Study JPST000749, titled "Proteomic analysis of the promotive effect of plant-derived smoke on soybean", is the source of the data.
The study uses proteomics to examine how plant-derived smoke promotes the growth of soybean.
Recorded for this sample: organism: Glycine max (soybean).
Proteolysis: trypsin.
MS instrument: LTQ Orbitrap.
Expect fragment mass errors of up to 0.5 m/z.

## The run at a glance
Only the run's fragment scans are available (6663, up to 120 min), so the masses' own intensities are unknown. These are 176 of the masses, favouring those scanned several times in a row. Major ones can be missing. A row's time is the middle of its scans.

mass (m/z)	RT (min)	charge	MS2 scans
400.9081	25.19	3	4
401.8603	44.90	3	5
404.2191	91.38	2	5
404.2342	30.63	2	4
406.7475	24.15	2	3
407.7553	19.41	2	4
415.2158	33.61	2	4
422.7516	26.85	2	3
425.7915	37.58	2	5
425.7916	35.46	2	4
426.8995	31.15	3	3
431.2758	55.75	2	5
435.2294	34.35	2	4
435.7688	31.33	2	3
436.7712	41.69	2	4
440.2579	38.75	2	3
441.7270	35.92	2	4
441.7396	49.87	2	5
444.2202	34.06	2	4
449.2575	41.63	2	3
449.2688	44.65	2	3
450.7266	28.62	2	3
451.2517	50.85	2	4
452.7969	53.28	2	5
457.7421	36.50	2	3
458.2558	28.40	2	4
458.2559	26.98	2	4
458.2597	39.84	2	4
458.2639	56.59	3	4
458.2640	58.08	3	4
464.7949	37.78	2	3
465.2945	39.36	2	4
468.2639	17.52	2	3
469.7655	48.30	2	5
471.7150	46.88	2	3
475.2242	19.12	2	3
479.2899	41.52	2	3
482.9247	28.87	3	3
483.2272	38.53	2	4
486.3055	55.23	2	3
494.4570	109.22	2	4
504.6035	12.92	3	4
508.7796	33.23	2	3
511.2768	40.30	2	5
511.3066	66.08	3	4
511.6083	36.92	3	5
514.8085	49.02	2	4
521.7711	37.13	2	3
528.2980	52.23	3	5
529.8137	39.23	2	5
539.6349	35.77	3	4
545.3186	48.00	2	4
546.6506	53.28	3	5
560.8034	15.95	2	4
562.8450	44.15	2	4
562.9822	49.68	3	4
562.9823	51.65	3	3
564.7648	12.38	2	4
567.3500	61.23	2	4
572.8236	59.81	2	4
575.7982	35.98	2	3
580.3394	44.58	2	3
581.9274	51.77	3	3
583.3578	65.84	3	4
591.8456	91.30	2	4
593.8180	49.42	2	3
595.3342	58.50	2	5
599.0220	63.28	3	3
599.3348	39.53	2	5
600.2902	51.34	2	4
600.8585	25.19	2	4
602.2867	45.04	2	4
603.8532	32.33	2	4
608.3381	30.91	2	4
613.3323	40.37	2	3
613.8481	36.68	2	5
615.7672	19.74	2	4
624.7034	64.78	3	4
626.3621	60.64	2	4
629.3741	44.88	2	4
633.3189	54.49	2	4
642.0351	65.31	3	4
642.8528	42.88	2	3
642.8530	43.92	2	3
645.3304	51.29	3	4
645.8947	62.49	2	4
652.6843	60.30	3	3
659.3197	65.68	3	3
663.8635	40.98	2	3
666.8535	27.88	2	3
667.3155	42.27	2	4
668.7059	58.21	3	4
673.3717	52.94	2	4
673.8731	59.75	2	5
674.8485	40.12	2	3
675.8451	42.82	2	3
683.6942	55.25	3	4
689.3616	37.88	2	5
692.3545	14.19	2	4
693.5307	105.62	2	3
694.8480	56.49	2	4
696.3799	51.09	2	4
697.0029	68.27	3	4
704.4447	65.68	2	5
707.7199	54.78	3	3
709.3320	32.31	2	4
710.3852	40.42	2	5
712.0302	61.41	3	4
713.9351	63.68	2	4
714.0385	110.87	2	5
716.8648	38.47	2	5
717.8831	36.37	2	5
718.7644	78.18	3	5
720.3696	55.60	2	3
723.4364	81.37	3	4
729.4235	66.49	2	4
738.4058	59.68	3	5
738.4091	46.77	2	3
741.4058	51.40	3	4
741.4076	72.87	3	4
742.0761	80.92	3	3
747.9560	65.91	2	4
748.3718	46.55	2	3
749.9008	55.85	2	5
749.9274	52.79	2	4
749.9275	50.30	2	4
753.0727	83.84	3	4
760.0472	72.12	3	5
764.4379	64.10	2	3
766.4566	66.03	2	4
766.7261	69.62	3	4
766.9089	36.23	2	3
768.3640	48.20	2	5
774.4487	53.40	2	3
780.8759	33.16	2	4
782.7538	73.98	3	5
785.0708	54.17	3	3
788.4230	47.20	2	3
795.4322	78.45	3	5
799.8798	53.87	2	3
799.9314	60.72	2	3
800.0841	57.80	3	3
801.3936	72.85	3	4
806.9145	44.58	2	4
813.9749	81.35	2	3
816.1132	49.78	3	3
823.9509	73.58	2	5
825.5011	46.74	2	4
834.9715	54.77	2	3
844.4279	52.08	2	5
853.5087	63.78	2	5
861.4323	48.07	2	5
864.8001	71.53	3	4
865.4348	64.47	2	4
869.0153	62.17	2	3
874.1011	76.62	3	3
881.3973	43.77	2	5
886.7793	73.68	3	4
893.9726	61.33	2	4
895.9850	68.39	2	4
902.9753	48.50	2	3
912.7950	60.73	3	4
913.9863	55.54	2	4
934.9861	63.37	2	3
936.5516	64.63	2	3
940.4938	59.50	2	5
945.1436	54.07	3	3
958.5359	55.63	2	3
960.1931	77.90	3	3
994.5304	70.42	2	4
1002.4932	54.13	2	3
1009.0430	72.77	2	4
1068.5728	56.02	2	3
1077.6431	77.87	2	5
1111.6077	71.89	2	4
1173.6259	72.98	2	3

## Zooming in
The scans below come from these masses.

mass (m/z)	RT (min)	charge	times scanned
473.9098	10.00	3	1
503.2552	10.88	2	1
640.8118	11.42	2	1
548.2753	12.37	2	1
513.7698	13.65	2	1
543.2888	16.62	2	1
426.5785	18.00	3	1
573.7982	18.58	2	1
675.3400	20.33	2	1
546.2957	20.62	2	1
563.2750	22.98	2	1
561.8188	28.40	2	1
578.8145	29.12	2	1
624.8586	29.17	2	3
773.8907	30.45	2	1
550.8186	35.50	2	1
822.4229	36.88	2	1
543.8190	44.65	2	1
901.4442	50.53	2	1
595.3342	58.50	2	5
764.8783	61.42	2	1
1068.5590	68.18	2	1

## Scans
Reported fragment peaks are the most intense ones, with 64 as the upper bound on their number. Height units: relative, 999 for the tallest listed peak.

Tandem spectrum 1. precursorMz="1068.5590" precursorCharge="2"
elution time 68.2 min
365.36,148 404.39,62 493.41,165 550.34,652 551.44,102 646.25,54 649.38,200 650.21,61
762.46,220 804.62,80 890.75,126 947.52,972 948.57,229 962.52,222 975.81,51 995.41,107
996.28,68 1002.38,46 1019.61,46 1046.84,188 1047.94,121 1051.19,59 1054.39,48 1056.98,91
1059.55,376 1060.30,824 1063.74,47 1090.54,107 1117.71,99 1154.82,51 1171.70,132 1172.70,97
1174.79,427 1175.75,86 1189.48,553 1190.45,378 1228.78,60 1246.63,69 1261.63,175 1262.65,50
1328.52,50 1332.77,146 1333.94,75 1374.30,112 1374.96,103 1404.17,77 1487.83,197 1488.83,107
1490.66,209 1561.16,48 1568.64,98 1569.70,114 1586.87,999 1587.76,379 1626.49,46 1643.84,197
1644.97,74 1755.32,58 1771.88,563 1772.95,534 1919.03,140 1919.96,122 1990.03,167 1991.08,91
Ions assigned: 365.36 = y3 | 493.41 = y4 | 550.34 = y5 | 551.44 = y5 iso1 | 646.25 = b6 | 649.38 = y6 | 650.21 = y6 iso1 | 762.46 = y7 | 804.62 = b8 | 947.52 = y9 | 948.57 = y9 iso1 | 962.52 = b10 | 975.81 = y20++ | 1002.38 = b11-NH3 | 1019.61 = b11 | 1059.55 = parent-H2O++ | 1090.54 = b12 | 1117.71 = y11 | 1171.70 = b13-H2O | 1172.70 = b13-H2O iso1 | 1174.79 = y12 | 1175.75 = y12 iso1 | 1189.48 = b13 | 1190.45 = b13 iso1 | 1228.78 = b14-H2O | 1246.63 = b14 | 1261.63 = y13 | 1262.65 = y13 iso1 | 1332.77 = y14 | 1333.94 = y14 iso1 | 1487.83 = b16 | 1488.83 = b16 iso1 | 1586.87 = b17 | 1587.76 = b17 iso1 | 1643.84 = b18 | 1644.97 = b18 iso1 | 1771.88 = b19 | 1772.95 = b19 iso1 | 1919.03 = b20 | 1919.96 = b20 iso1 | 1990.03 = b21 | 1991.08 = b21 iso1
Sequences that fit:
1) GENVFVSAASGAVGQLVGQFAK, near certain, 99%

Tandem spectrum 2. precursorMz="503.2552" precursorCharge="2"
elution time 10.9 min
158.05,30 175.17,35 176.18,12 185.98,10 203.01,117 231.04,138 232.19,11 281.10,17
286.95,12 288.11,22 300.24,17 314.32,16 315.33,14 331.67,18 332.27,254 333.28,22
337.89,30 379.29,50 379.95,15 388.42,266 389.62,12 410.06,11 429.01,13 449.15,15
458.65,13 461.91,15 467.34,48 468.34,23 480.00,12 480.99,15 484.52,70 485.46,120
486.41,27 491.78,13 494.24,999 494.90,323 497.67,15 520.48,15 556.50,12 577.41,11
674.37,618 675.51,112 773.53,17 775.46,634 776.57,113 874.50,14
Ions assigned: 203.01 = a2 | 231.04 = b2 | 288.11 = y3-NH3 | 332.27 = b3 | 337.89 = y7++ | 379.29 = y8-H2O++ | 388.42 = y8++ | 494.24 = parent-H2O++ | 674.37 = y7 | 675.51 = y7 iso1 | 775.46 = y8 | 776.57 = y8 iso1
Sequences that fit:
1) MVTPGSQSAK, near certain, 99%

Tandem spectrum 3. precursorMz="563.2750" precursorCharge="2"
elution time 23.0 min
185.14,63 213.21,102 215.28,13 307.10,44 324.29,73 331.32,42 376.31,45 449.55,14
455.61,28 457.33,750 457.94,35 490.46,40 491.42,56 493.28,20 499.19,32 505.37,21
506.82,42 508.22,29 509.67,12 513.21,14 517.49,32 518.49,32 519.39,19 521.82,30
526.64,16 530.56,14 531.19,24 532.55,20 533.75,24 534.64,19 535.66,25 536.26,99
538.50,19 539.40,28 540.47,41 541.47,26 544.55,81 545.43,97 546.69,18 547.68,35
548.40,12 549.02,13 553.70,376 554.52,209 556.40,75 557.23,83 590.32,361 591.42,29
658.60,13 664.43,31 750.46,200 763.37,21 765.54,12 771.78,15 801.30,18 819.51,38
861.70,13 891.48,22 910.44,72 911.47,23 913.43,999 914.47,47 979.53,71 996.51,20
Ions assigned: 185.14 = a2 | 213.21 = b2 | 307.10 = y2 | 376.31 = b3 | 457.33 = y7++ | 493.28 = y4 | 506.82 = y8++ | 536.26 = b4 | 590.32 = y5 | 591.42 = y5 iso1 | 750.46 = y6 | 819.51 = b7 | 913.43 = y7 | 914.47 = y7 iso1 | 979.53 = b8
Sequences that fit:
1) LVYC[+57.0215]PSVC[+57.0215]K, near certain, 99%

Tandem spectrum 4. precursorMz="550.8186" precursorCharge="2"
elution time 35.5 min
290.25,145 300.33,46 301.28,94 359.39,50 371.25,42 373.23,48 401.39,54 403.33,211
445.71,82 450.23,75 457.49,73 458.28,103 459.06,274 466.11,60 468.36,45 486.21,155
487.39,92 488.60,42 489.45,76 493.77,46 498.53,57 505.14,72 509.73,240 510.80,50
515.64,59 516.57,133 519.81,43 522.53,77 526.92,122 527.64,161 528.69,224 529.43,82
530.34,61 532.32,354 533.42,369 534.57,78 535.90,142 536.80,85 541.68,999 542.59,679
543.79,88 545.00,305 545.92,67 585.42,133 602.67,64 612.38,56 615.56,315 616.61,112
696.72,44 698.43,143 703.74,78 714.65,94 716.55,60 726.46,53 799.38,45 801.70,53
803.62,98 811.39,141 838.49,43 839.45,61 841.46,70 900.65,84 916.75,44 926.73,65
Ions assigned: 290.25 = y2 | 359.39 = a4 | 403.33 = y3 | 468.36 = b5-H2O | 486.21 = b5 | 516.57 = y4 | 541.68 = parent-H2O++ | 585.42 = b6 | 615.56 = y5 | 616.61 = y5 iso1 | 698.43 = b7 | 714.65 = y6 | 811.39 = b8 | 900.65 = y8 | 926.73 = b9
Sequences that fit:
1) ISDAVVLIDR, near certain, 98%

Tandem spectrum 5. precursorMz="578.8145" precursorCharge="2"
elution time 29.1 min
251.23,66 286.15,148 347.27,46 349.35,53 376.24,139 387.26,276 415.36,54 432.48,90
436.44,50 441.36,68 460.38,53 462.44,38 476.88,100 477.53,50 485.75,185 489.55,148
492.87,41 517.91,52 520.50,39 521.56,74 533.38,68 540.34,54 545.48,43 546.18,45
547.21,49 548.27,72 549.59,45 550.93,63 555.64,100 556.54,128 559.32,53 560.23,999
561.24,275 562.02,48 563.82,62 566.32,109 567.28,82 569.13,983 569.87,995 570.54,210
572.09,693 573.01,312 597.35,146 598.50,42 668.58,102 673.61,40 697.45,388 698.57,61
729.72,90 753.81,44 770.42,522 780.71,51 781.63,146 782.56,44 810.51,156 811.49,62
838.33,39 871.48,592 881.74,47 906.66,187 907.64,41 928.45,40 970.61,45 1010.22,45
Ions assigned: 347.27 = b4 | 349.35 = y7++ | 376.24 = y4 | 432.48 = y9-H2O++ or a5 | 441.36 = y9++ | 460.38 = b5 | 476.88 = y10++ | 489.55 = y5 | 560.23 = y6 | 561.24 = y6 iso1 | 569.87 = parent-H2O++ | 597.35 = b6 | 598.50 = b6 iso1 | 668.58 = b7 | 697.45 = y7 | 698.57 = y7 iso1 | 781.63 = b8 | 782.56 = b8 iso1 | 810.51 = y8 | 811.49 = y8 iso1
Sequences that fit:
1) GFAALHAIGSGR, near certain, 99%

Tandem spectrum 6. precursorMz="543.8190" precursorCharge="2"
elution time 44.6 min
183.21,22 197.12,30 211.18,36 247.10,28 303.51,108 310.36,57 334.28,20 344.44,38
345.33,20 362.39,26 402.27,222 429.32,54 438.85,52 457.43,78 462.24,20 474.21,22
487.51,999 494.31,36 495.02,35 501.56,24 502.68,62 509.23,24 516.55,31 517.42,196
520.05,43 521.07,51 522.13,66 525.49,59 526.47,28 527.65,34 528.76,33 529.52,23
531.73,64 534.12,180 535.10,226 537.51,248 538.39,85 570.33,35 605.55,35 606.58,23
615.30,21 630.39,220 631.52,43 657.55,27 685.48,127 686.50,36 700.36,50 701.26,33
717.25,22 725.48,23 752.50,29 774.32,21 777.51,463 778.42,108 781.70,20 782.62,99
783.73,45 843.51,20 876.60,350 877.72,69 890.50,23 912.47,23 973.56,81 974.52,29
Ions assigned: 183.21 = a2 | 211.18 = b2 | 310.36 = b3 | 402.27 = y4 | 429.32 = a4 | 457.43 = b4 | 487.51 = y9++ | 517.42 = y5 | 535.10 = parent-H2O++ | 570.33 = b5 | 630.39 = y6 | 631.52 = y6 iso1 | 685.48 = b6 | 686.50 = b6 iso1 | 777.51 = y7 | 778.42 = y7 iso1 | 876.60 = y8 | 877.72 = y8 iso1 | 912.47 = b9 | 973.56 = y9 | 974.52 = y9 iso1
Sequences that fit:
1) IPVFLDGGIR, near certain, 99%

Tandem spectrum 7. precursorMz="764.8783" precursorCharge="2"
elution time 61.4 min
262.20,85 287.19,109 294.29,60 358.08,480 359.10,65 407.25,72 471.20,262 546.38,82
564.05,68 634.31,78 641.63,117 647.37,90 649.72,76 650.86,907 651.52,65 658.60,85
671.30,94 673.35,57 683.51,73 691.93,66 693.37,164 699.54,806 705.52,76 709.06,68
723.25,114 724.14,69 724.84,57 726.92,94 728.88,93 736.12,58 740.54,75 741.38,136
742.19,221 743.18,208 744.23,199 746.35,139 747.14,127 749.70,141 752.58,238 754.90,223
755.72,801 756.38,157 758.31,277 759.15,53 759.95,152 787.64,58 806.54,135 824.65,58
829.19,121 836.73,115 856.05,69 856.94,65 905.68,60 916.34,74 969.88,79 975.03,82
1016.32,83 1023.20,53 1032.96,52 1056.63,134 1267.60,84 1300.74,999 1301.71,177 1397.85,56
Ions assigned: 262.20 = y2 | 546.38 = y5 | 650.86 = y11++ | 693.37 = y6 | 699.54 = y12++ | 705.52 = b6-H2O | 755.72 = parent-H2O++ | 806.54 = y7 | 1056.63 = y9 | 1267.60 = b11 | 1300.74 = y11 | 1301.71 = y11 iso1 | 1397.85 = y12
Sequences that fit:
1) MPPFSYLFNGIDK, near certain, 99%

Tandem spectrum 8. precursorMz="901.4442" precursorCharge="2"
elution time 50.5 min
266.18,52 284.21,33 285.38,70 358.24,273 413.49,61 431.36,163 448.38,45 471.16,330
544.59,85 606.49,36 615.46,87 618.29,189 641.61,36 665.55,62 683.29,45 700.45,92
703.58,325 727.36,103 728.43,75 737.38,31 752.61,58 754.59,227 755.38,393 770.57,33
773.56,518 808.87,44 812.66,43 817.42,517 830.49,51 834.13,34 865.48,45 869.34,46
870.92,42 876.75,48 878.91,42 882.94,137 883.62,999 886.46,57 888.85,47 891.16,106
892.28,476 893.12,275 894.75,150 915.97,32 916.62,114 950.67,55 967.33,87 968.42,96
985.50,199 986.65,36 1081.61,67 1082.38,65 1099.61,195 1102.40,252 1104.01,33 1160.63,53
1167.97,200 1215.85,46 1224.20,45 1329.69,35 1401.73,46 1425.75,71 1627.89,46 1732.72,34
Ions assigned: 431.36 = y4-NH3 | 448.38 = y4 | 606.49 = y6 | 665.55 = y12++ | 683.29 = b6-NH3 | 700.45 = b6 | 703.58 = y7 | 817.42 = y8 | 869.34 = b7-NH3 | 886.46 = b7 | 892.28 = parent-H2O++ | 916.62 = y9 | 968.42 = b8-NH3 | 985.50 = b8 | 986.65 = b8 iso1 | 1081.61 = b9-H2O | 1099.61 = b9 | 1102.40 = y10 | 1215.85 = y11 | 1329.69 = y12 | 1425.75 = b13 | 1627.89 = b15
Sequences that fit:
1) GQTWNLWVNPGTAMAR, near certain, 99%

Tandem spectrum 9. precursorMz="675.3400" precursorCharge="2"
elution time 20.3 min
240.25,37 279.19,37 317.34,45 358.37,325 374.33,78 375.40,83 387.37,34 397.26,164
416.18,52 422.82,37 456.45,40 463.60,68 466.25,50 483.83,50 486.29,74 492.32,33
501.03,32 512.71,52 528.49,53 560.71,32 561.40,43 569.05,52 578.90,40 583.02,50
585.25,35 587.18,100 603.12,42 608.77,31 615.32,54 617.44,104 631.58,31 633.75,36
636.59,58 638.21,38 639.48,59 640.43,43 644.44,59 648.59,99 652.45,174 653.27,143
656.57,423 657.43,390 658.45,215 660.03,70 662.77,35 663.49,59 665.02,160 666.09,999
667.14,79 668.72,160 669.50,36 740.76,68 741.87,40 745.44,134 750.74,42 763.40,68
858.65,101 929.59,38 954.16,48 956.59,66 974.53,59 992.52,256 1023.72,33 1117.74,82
Ions assigned: 358.37 = y4 | 486.29 = y5 | 492.32 = b5 | 587.18 = y6 or b6-H2O | 658.45 = y7 | 666.09 = parent-H2O++ | 745.44 = y8 | 763.40 = b8 | 858.65 = y9 | 929.59 = y10 | 974.53 = b10-H2O | 992.52 = b10 | 1117.74 = y12
Sequences that fit:
1) TMSTALSATQPGGK, near certain, 99%

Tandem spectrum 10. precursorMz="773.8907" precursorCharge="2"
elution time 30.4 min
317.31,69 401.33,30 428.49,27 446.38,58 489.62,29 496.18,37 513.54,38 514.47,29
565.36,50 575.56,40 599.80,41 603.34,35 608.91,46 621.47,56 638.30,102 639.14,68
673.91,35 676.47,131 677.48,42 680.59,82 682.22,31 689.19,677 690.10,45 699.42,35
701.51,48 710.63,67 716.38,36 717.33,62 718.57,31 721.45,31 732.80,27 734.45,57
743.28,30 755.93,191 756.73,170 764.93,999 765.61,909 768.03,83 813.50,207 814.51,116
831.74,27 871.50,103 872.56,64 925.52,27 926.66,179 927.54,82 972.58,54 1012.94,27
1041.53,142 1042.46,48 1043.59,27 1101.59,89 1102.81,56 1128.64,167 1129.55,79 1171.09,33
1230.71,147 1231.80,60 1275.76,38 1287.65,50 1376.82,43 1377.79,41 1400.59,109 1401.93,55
Ions assigned: 317.31 = y3 | 401.33 = b4-H2O | 446.38 = y4 | 603.34 = b6-H2O | 621.47 = b6 | 638.30 = y11++ | 676.47 = y6 | 677.48 = y6 iso1 | 689.19 = y12++ | 716.38 = b7-H2O | 734.45 = b7 | 764.93 = parent-H2O++ | 813.50 = y7 | 814.51 = y7 iso1 | 871.50 = b8 | 872.56 = b8 iso1 | 926.66 = y8 | 927.54 = y8 iso1 | 972.58 = b9 | 1041.53 = y9 | 1042.46 = y9 iso1 | 1101.59 = b10 | 1128.64 = y10 | 1129.55 = y10 iso1 | 1230.71 = b11 | 1231.80 = b11 iso1 | 1275.76 = y11 | 1287.65 = b12 | 1376.82 = y12 | 1377.79 = y12 iso1
Sequences that fit:
1) AVTFSDLHTEEGIK, near certain, 99%

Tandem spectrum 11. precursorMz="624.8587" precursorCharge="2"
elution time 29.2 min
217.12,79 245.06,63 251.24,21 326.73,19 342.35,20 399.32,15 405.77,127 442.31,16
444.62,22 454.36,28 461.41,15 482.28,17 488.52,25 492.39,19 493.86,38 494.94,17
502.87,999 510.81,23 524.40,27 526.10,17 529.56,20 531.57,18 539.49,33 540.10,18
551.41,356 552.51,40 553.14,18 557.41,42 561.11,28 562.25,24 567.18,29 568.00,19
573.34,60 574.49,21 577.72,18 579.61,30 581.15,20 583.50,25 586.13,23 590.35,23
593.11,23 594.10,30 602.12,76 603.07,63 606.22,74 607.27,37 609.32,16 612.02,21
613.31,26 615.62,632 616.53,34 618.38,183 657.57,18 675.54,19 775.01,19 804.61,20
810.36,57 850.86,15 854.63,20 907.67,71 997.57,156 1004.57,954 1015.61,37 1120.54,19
Ions assigned: 245.06 = b2 | 342.35 = b3 | 405.77 = y7++ | 454.36 = y8++ | 502.87 = y9++ | 551.41 = y10++ | 557.41 = y5-NH3 | 615.62 = parent-H2O++ | 810.36 = y7 | 907.67 = y8 | 997.57 = b9-H2O | 1004.57 = y9 | 1015.61 = b9
Sequences that fit:
1) FPPPHVIQVSK, near certain, 99%

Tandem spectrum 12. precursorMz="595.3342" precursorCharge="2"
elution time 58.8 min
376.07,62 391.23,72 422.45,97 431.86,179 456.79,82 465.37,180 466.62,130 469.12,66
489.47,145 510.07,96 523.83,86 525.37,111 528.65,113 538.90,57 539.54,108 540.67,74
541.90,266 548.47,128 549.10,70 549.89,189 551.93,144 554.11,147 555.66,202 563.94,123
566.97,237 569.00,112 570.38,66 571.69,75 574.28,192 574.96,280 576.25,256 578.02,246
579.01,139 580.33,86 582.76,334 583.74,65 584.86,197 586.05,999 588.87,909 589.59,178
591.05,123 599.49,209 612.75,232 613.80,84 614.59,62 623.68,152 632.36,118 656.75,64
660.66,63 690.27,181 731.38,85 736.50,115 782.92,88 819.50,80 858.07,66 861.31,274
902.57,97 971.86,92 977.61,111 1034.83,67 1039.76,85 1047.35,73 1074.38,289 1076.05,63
Ions assigned: nothing assigned
Sequences that fit: no reliable match

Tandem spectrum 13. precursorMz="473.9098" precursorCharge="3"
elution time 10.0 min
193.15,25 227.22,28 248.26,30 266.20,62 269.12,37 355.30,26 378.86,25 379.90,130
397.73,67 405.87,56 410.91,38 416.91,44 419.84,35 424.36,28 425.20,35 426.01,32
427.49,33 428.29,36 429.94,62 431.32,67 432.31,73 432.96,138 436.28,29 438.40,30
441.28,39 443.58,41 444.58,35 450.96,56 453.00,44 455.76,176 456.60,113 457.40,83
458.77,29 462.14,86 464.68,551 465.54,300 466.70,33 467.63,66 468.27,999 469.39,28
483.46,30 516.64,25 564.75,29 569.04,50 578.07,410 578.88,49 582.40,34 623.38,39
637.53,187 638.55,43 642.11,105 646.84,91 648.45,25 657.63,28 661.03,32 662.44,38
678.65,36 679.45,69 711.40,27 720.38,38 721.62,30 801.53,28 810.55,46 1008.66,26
Ions assigned: 379.90 = b10+++ or y10-H2O+++ | 436.28 = y7++ | 462.14 = b4 | 468.27 = parent-H2O+++ | 578.07 = y10++ | 582.40 = y5 | 637.53 = b11++ | 642.11 = y11++ | 711.40 = y6
Sequences that fit:
1) HKPVSC[+57.0215]EVQAHK, near certain, 99%

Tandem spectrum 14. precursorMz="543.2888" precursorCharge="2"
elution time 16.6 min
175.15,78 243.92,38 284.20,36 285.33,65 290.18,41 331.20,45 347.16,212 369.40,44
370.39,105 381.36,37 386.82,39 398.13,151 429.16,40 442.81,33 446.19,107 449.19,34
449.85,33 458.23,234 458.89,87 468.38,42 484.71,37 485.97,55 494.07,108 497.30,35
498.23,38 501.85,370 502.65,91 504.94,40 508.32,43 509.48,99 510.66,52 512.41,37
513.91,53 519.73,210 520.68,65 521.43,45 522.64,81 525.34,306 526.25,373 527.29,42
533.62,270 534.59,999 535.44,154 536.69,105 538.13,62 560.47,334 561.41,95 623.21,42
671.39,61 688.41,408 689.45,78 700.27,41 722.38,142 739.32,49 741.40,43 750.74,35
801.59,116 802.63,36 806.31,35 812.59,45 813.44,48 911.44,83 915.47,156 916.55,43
Ions assigned: 175.15 = y1 | 290.18 = y2 | 347.16 = y3 | 398.13 = b4 | 429.16 = y4-NH3 | 446.19 = y4 | 458.23 = y8++ | 494.07 = y9++ | 508.32 = b5-H2O | 526.25 = b5 | 527.29 = b5 iso1 | 534.59 = parent-H2O++ | 560.47 = y5 | 561.41 = y5 iso1 | 671.39 = y6-NH3 | 688.41 = y6 | 689.45 = y6 iso1 | 722.38 = b7-NH3 | 739.32 = b7 | 801.59 = y7 | 802.63 = y7 iso1 | 911.44 = b9 | 915.47 = y8 | 916.55 = y8 iso1
Sequences that fit:
1) VANLQNVGDR, near certain, 99%

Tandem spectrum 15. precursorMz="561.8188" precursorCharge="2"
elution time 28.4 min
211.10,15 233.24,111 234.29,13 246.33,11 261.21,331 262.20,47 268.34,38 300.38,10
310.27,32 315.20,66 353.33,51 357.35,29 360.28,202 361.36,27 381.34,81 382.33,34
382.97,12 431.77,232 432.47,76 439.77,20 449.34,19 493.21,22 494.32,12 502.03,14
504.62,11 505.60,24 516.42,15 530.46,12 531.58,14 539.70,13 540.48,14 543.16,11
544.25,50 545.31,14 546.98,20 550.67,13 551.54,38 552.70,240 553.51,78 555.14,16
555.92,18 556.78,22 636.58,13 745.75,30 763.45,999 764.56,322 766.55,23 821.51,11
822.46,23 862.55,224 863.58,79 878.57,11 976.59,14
Ions assigned: 233.24 = a2 | 261.21 = b2 | 357.35 = y3 | 360.28 = b3 | 361.36 = b3 iso1 | 431.77 = y8++ | 505.60 = y9++ | 551.54 = y5 | 552.70 = parent-H2O++ | 763.45 = y7 | 764.56 = y7 iso1 | 766.55 = b7 | 862.55 = y8
Sequences that fit:
1) IFVPDGHPLK, near certain, 99%

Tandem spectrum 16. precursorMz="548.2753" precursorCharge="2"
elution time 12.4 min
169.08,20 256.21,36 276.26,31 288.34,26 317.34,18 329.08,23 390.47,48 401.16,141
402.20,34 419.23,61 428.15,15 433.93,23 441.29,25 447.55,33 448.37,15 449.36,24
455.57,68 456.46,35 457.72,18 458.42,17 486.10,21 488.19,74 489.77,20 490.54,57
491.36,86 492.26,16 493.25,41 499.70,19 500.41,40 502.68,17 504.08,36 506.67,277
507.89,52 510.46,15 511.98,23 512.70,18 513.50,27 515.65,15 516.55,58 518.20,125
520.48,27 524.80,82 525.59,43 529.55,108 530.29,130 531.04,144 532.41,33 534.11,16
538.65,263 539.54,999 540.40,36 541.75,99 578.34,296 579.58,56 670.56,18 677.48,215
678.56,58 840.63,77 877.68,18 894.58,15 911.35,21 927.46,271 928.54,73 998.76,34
Ions assigned: 169.08 = b2 | 256.21 = b3 | 276.26 = y2 | 390.47 = y3 | 401.16 = b4-H2O | 402.20 = b4-H2O iso1 | 419.23 = b4 | 491.36 = y4 | 492.26 = y4 iso1 | 500.41 = b5-H2O | 518.20 = b5 | 539.54 = parent-H2O++ | 578.34 = y5 | 677.48 = y6 | 678.56 = y6 iso1 | 840.63 = y7 | 927.46 = y8 | 928.54 = y8 iso1
Sequences that fit:
1) PASYVSTNTR, near certain, 99%

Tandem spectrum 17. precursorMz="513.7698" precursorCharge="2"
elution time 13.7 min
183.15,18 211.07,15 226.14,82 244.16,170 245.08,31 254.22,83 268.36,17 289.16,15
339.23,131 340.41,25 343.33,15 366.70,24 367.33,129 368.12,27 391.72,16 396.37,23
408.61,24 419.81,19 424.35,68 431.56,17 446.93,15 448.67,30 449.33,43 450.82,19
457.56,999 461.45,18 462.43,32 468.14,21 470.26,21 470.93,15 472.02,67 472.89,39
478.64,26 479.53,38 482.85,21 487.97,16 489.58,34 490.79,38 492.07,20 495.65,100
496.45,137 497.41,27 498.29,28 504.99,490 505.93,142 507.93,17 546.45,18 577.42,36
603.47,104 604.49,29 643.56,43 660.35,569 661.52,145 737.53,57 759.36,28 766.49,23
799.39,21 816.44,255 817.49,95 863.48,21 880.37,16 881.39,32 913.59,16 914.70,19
Ions assigned: 244.16 = y2-NH3 | 339.23 = a4 | 367.33 = b4 | 396.37 = a5 | 424.35 = b5 | 457.56 = y10++ | 504.99 = parent-H2O++ | 603.47 = y6 | 604.49 = y6 iso1 | 660.35 = y7 | 661.52 = y7 iso1 | 759.36 = y8 | 766.49 = b9 | 799.39 = y9-NH3 | 816.44 = y9 | 817.49 = y9 iso1 | 863.48 = b10-NH3
Sequences that fit:
1) LPGVGGGNNNK, near certain, 99%

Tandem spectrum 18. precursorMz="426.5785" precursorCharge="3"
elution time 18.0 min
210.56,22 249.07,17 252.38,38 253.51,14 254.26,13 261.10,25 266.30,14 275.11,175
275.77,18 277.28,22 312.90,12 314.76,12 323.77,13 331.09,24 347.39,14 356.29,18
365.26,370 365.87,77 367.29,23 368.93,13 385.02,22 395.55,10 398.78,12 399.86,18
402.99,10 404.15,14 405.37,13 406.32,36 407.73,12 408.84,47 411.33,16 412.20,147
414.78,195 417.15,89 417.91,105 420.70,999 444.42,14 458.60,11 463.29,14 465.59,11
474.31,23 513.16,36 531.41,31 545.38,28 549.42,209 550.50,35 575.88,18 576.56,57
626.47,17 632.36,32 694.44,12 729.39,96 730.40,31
Ions assigned: 275.11 = b5++ | 331.09 = y3 | 365.26 = y7++ | 367.29 = b7++ | 408.84 = b8-H2O++ | 417.91 = b8++ | 420.70 = parent-H2O+++ | 474.31 = b9++ | 531.41 = b5-H2O | 545.38 = y5 | 549.42 = b5 | 550.50 = b5 iso1 | 632.36 = y6 | 729.39 = y7 | 730.40 = y7 iso1
Sequences that fit:
1) PRPPTPSTLPSK, near certain, 99%

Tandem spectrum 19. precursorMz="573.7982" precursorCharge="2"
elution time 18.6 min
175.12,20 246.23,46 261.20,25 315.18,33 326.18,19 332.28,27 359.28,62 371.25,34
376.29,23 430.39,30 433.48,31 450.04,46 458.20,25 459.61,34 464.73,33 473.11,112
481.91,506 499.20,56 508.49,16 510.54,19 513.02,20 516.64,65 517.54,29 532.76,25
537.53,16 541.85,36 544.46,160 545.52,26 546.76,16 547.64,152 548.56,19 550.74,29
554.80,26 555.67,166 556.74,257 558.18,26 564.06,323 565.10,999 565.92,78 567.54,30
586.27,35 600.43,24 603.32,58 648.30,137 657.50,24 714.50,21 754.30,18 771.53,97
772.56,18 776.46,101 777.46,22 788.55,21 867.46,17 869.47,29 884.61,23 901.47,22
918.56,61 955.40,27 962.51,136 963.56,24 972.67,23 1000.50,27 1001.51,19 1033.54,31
Ions assigned: 261.20 = y2 | 315.18 = y3-NH3 | 332.28 = y3 | 371.25 = b3 | 481.91 = y8++ | 499.20 = b4 | 565.10 = parent-H2O++ | 600.43 = b5 | 648.30 = y6 | 714.50 = b6 | 776.46 = y7 | 777.46 = y7 iso1 | 869.47 = b8-NH3 | 962.51 = y8 | 963.56 = y8 iso1 | 1000.50 = b9 | 1001.51 = b9 iso1 | 1033.54 = y9
Sequences that fit:
1) IAWQTNTANK, near certain, 99%

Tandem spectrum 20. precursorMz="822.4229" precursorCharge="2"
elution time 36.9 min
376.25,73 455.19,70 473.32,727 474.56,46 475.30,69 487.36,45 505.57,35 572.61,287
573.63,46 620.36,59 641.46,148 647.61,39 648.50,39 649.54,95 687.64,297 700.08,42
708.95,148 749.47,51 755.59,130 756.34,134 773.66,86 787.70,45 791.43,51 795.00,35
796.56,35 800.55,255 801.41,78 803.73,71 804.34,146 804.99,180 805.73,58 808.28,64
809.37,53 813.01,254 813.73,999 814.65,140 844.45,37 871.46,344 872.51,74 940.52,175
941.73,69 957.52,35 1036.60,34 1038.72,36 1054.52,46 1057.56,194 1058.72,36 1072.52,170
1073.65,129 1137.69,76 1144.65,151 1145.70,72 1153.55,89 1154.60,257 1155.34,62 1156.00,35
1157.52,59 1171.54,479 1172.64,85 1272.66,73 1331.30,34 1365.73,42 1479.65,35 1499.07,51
Ions assigned: 376.25 = y4 | 473.32 = y5 | 572.61 = y6 or y11++ | 687.64 = y7 | 708.95 = y14++ | 755.59 = b7-H2O | 756.34 = b7-NH3 | 773.66 = b7 | 800.55 = y8 | 801.41 = y8 iso1 | 813.73 = parent-H2O++ | 844.45 = b8 | 871.46 = y9 | 872.51 = y9 iso1 | 940.52 = b9-NH3 | 957.52 = b9 | 1054.52 = b10-H2O | 1057.56 = y10 | 1058.72 = y10 iso1 | 1072.52 = b10 | 1073.65 = b10 iso1 | 1144.65 = y11 | 1145.70 = y11 iso1 | 1153.55 = b11-H2O | 1154.60 = b11-NH3 | 1171.54 = b11 | 1172.64 = b11 iso1 | 1272.66 = y12 | 1479.65 = b15-H2O
Sequences that fit:
1) LNSGQSWALDVPAGTK, near certain, 99%

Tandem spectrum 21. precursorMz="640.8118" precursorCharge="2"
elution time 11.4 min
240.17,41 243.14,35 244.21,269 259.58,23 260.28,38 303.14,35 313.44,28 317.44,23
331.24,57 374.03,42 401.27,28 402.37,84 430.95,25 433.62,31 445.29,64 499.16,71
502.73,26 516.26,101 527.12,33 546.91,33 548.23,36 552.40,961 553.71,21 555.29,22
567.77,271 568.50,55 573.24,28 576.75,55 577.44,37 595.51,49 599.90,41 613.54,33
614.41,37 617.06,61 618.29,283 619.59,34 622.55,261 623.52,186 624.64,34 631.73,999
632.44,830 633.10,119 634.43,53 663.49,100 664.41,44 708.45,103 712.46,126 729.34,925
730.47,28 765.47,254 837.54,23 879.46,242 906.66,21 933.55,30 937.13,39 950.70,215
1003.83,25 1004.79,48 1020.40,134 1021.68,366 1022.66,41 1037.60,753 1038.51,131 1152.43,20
Ions assigned: 244.21 = y2 | 260.28 = b2 | 303.14 = a3 | 331.24 = b3 | 402.37 = b4 | 499.16 = b5-NH3 | 516.26 = b5 | 552.40 = y5 | 555.29 = b6-H2O | 567.77 = b11++ | 573.24 = b6 | 631.73 = parent-H2O++ | 708.45 = y6 | 712.46 = b7-NH3 | 729.34 = b7 | 730.47 = b7 iso1 | 765.47 = y7 | 879.46 = y8 | 933.55 = y9-NH3 | 950.70 = y9 | 1020.40 = b10-NH3 | 1021.68 = y10 | 1022.66 = y10 iso1 | 1037.60 = b10 | 1038.51 = b10 iso1
Sequences that fit:
1) VC[+57.0215]AANGRPPNPQ, near certain, 99%

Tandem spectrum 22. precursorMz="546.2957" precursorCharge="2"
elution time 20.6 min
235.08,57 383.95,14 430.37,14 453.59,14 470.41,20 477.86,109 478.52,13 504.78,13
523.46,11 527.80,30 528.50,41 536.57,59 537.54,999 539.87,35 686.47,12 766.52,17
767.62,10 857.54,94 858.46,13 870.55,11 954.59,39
Ions assigned: 235.08 = b2 | 430.37 = y4 | 477.86 = y9++ | 537.54 = parent-H2O++ | 857.54 = y8 | 858.46 = y8 iso1 | 954.59 = y9
Sequences that fit:
1) HPSINLPADK, very likely, 90%

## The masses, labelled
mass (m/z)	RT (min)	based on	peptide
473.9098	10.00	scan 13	HKPVSC[+57.0215]EVQAHK
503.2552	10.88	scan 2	MVTPGSQSAK
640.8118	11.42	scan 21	VC[+57.0215]AANGRPPNPQ
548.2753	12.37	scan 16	PASYVSTNTR
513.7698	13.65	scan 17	LPGVGGGNNNK
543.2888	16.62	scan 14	VANLQNVGDR
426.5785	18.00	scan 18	PRPPTPSTLPSK
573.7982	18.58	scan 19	IAWQTNTANK
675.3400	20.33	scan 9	TMSTALSATQPGGK
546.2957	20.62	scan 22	HPSINLPADK
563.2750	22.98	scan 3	LVYC[+57.0215]PSVC[+57.0215]K
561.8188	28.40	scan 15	IFVPDGHPLK
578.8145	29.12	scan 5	GFAALHAIGSGR
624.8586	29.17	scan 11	FPPPHVIQVSK
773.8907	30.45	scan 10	AVTFSDLHTEEGIK
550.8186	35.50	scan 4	ISDAVVLIDR
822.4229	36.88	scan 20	LNSGQSWALDVPAGTK
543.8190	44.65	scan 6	IPVFLDGGIR
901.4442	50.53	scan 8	GQTWNLWVNPGTAMAR
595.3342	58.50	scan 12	unknown
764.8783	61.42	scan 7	MPPFSYLFNGIDK
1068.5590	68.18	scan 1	GENVFVSAASGAVGQLVGQFAK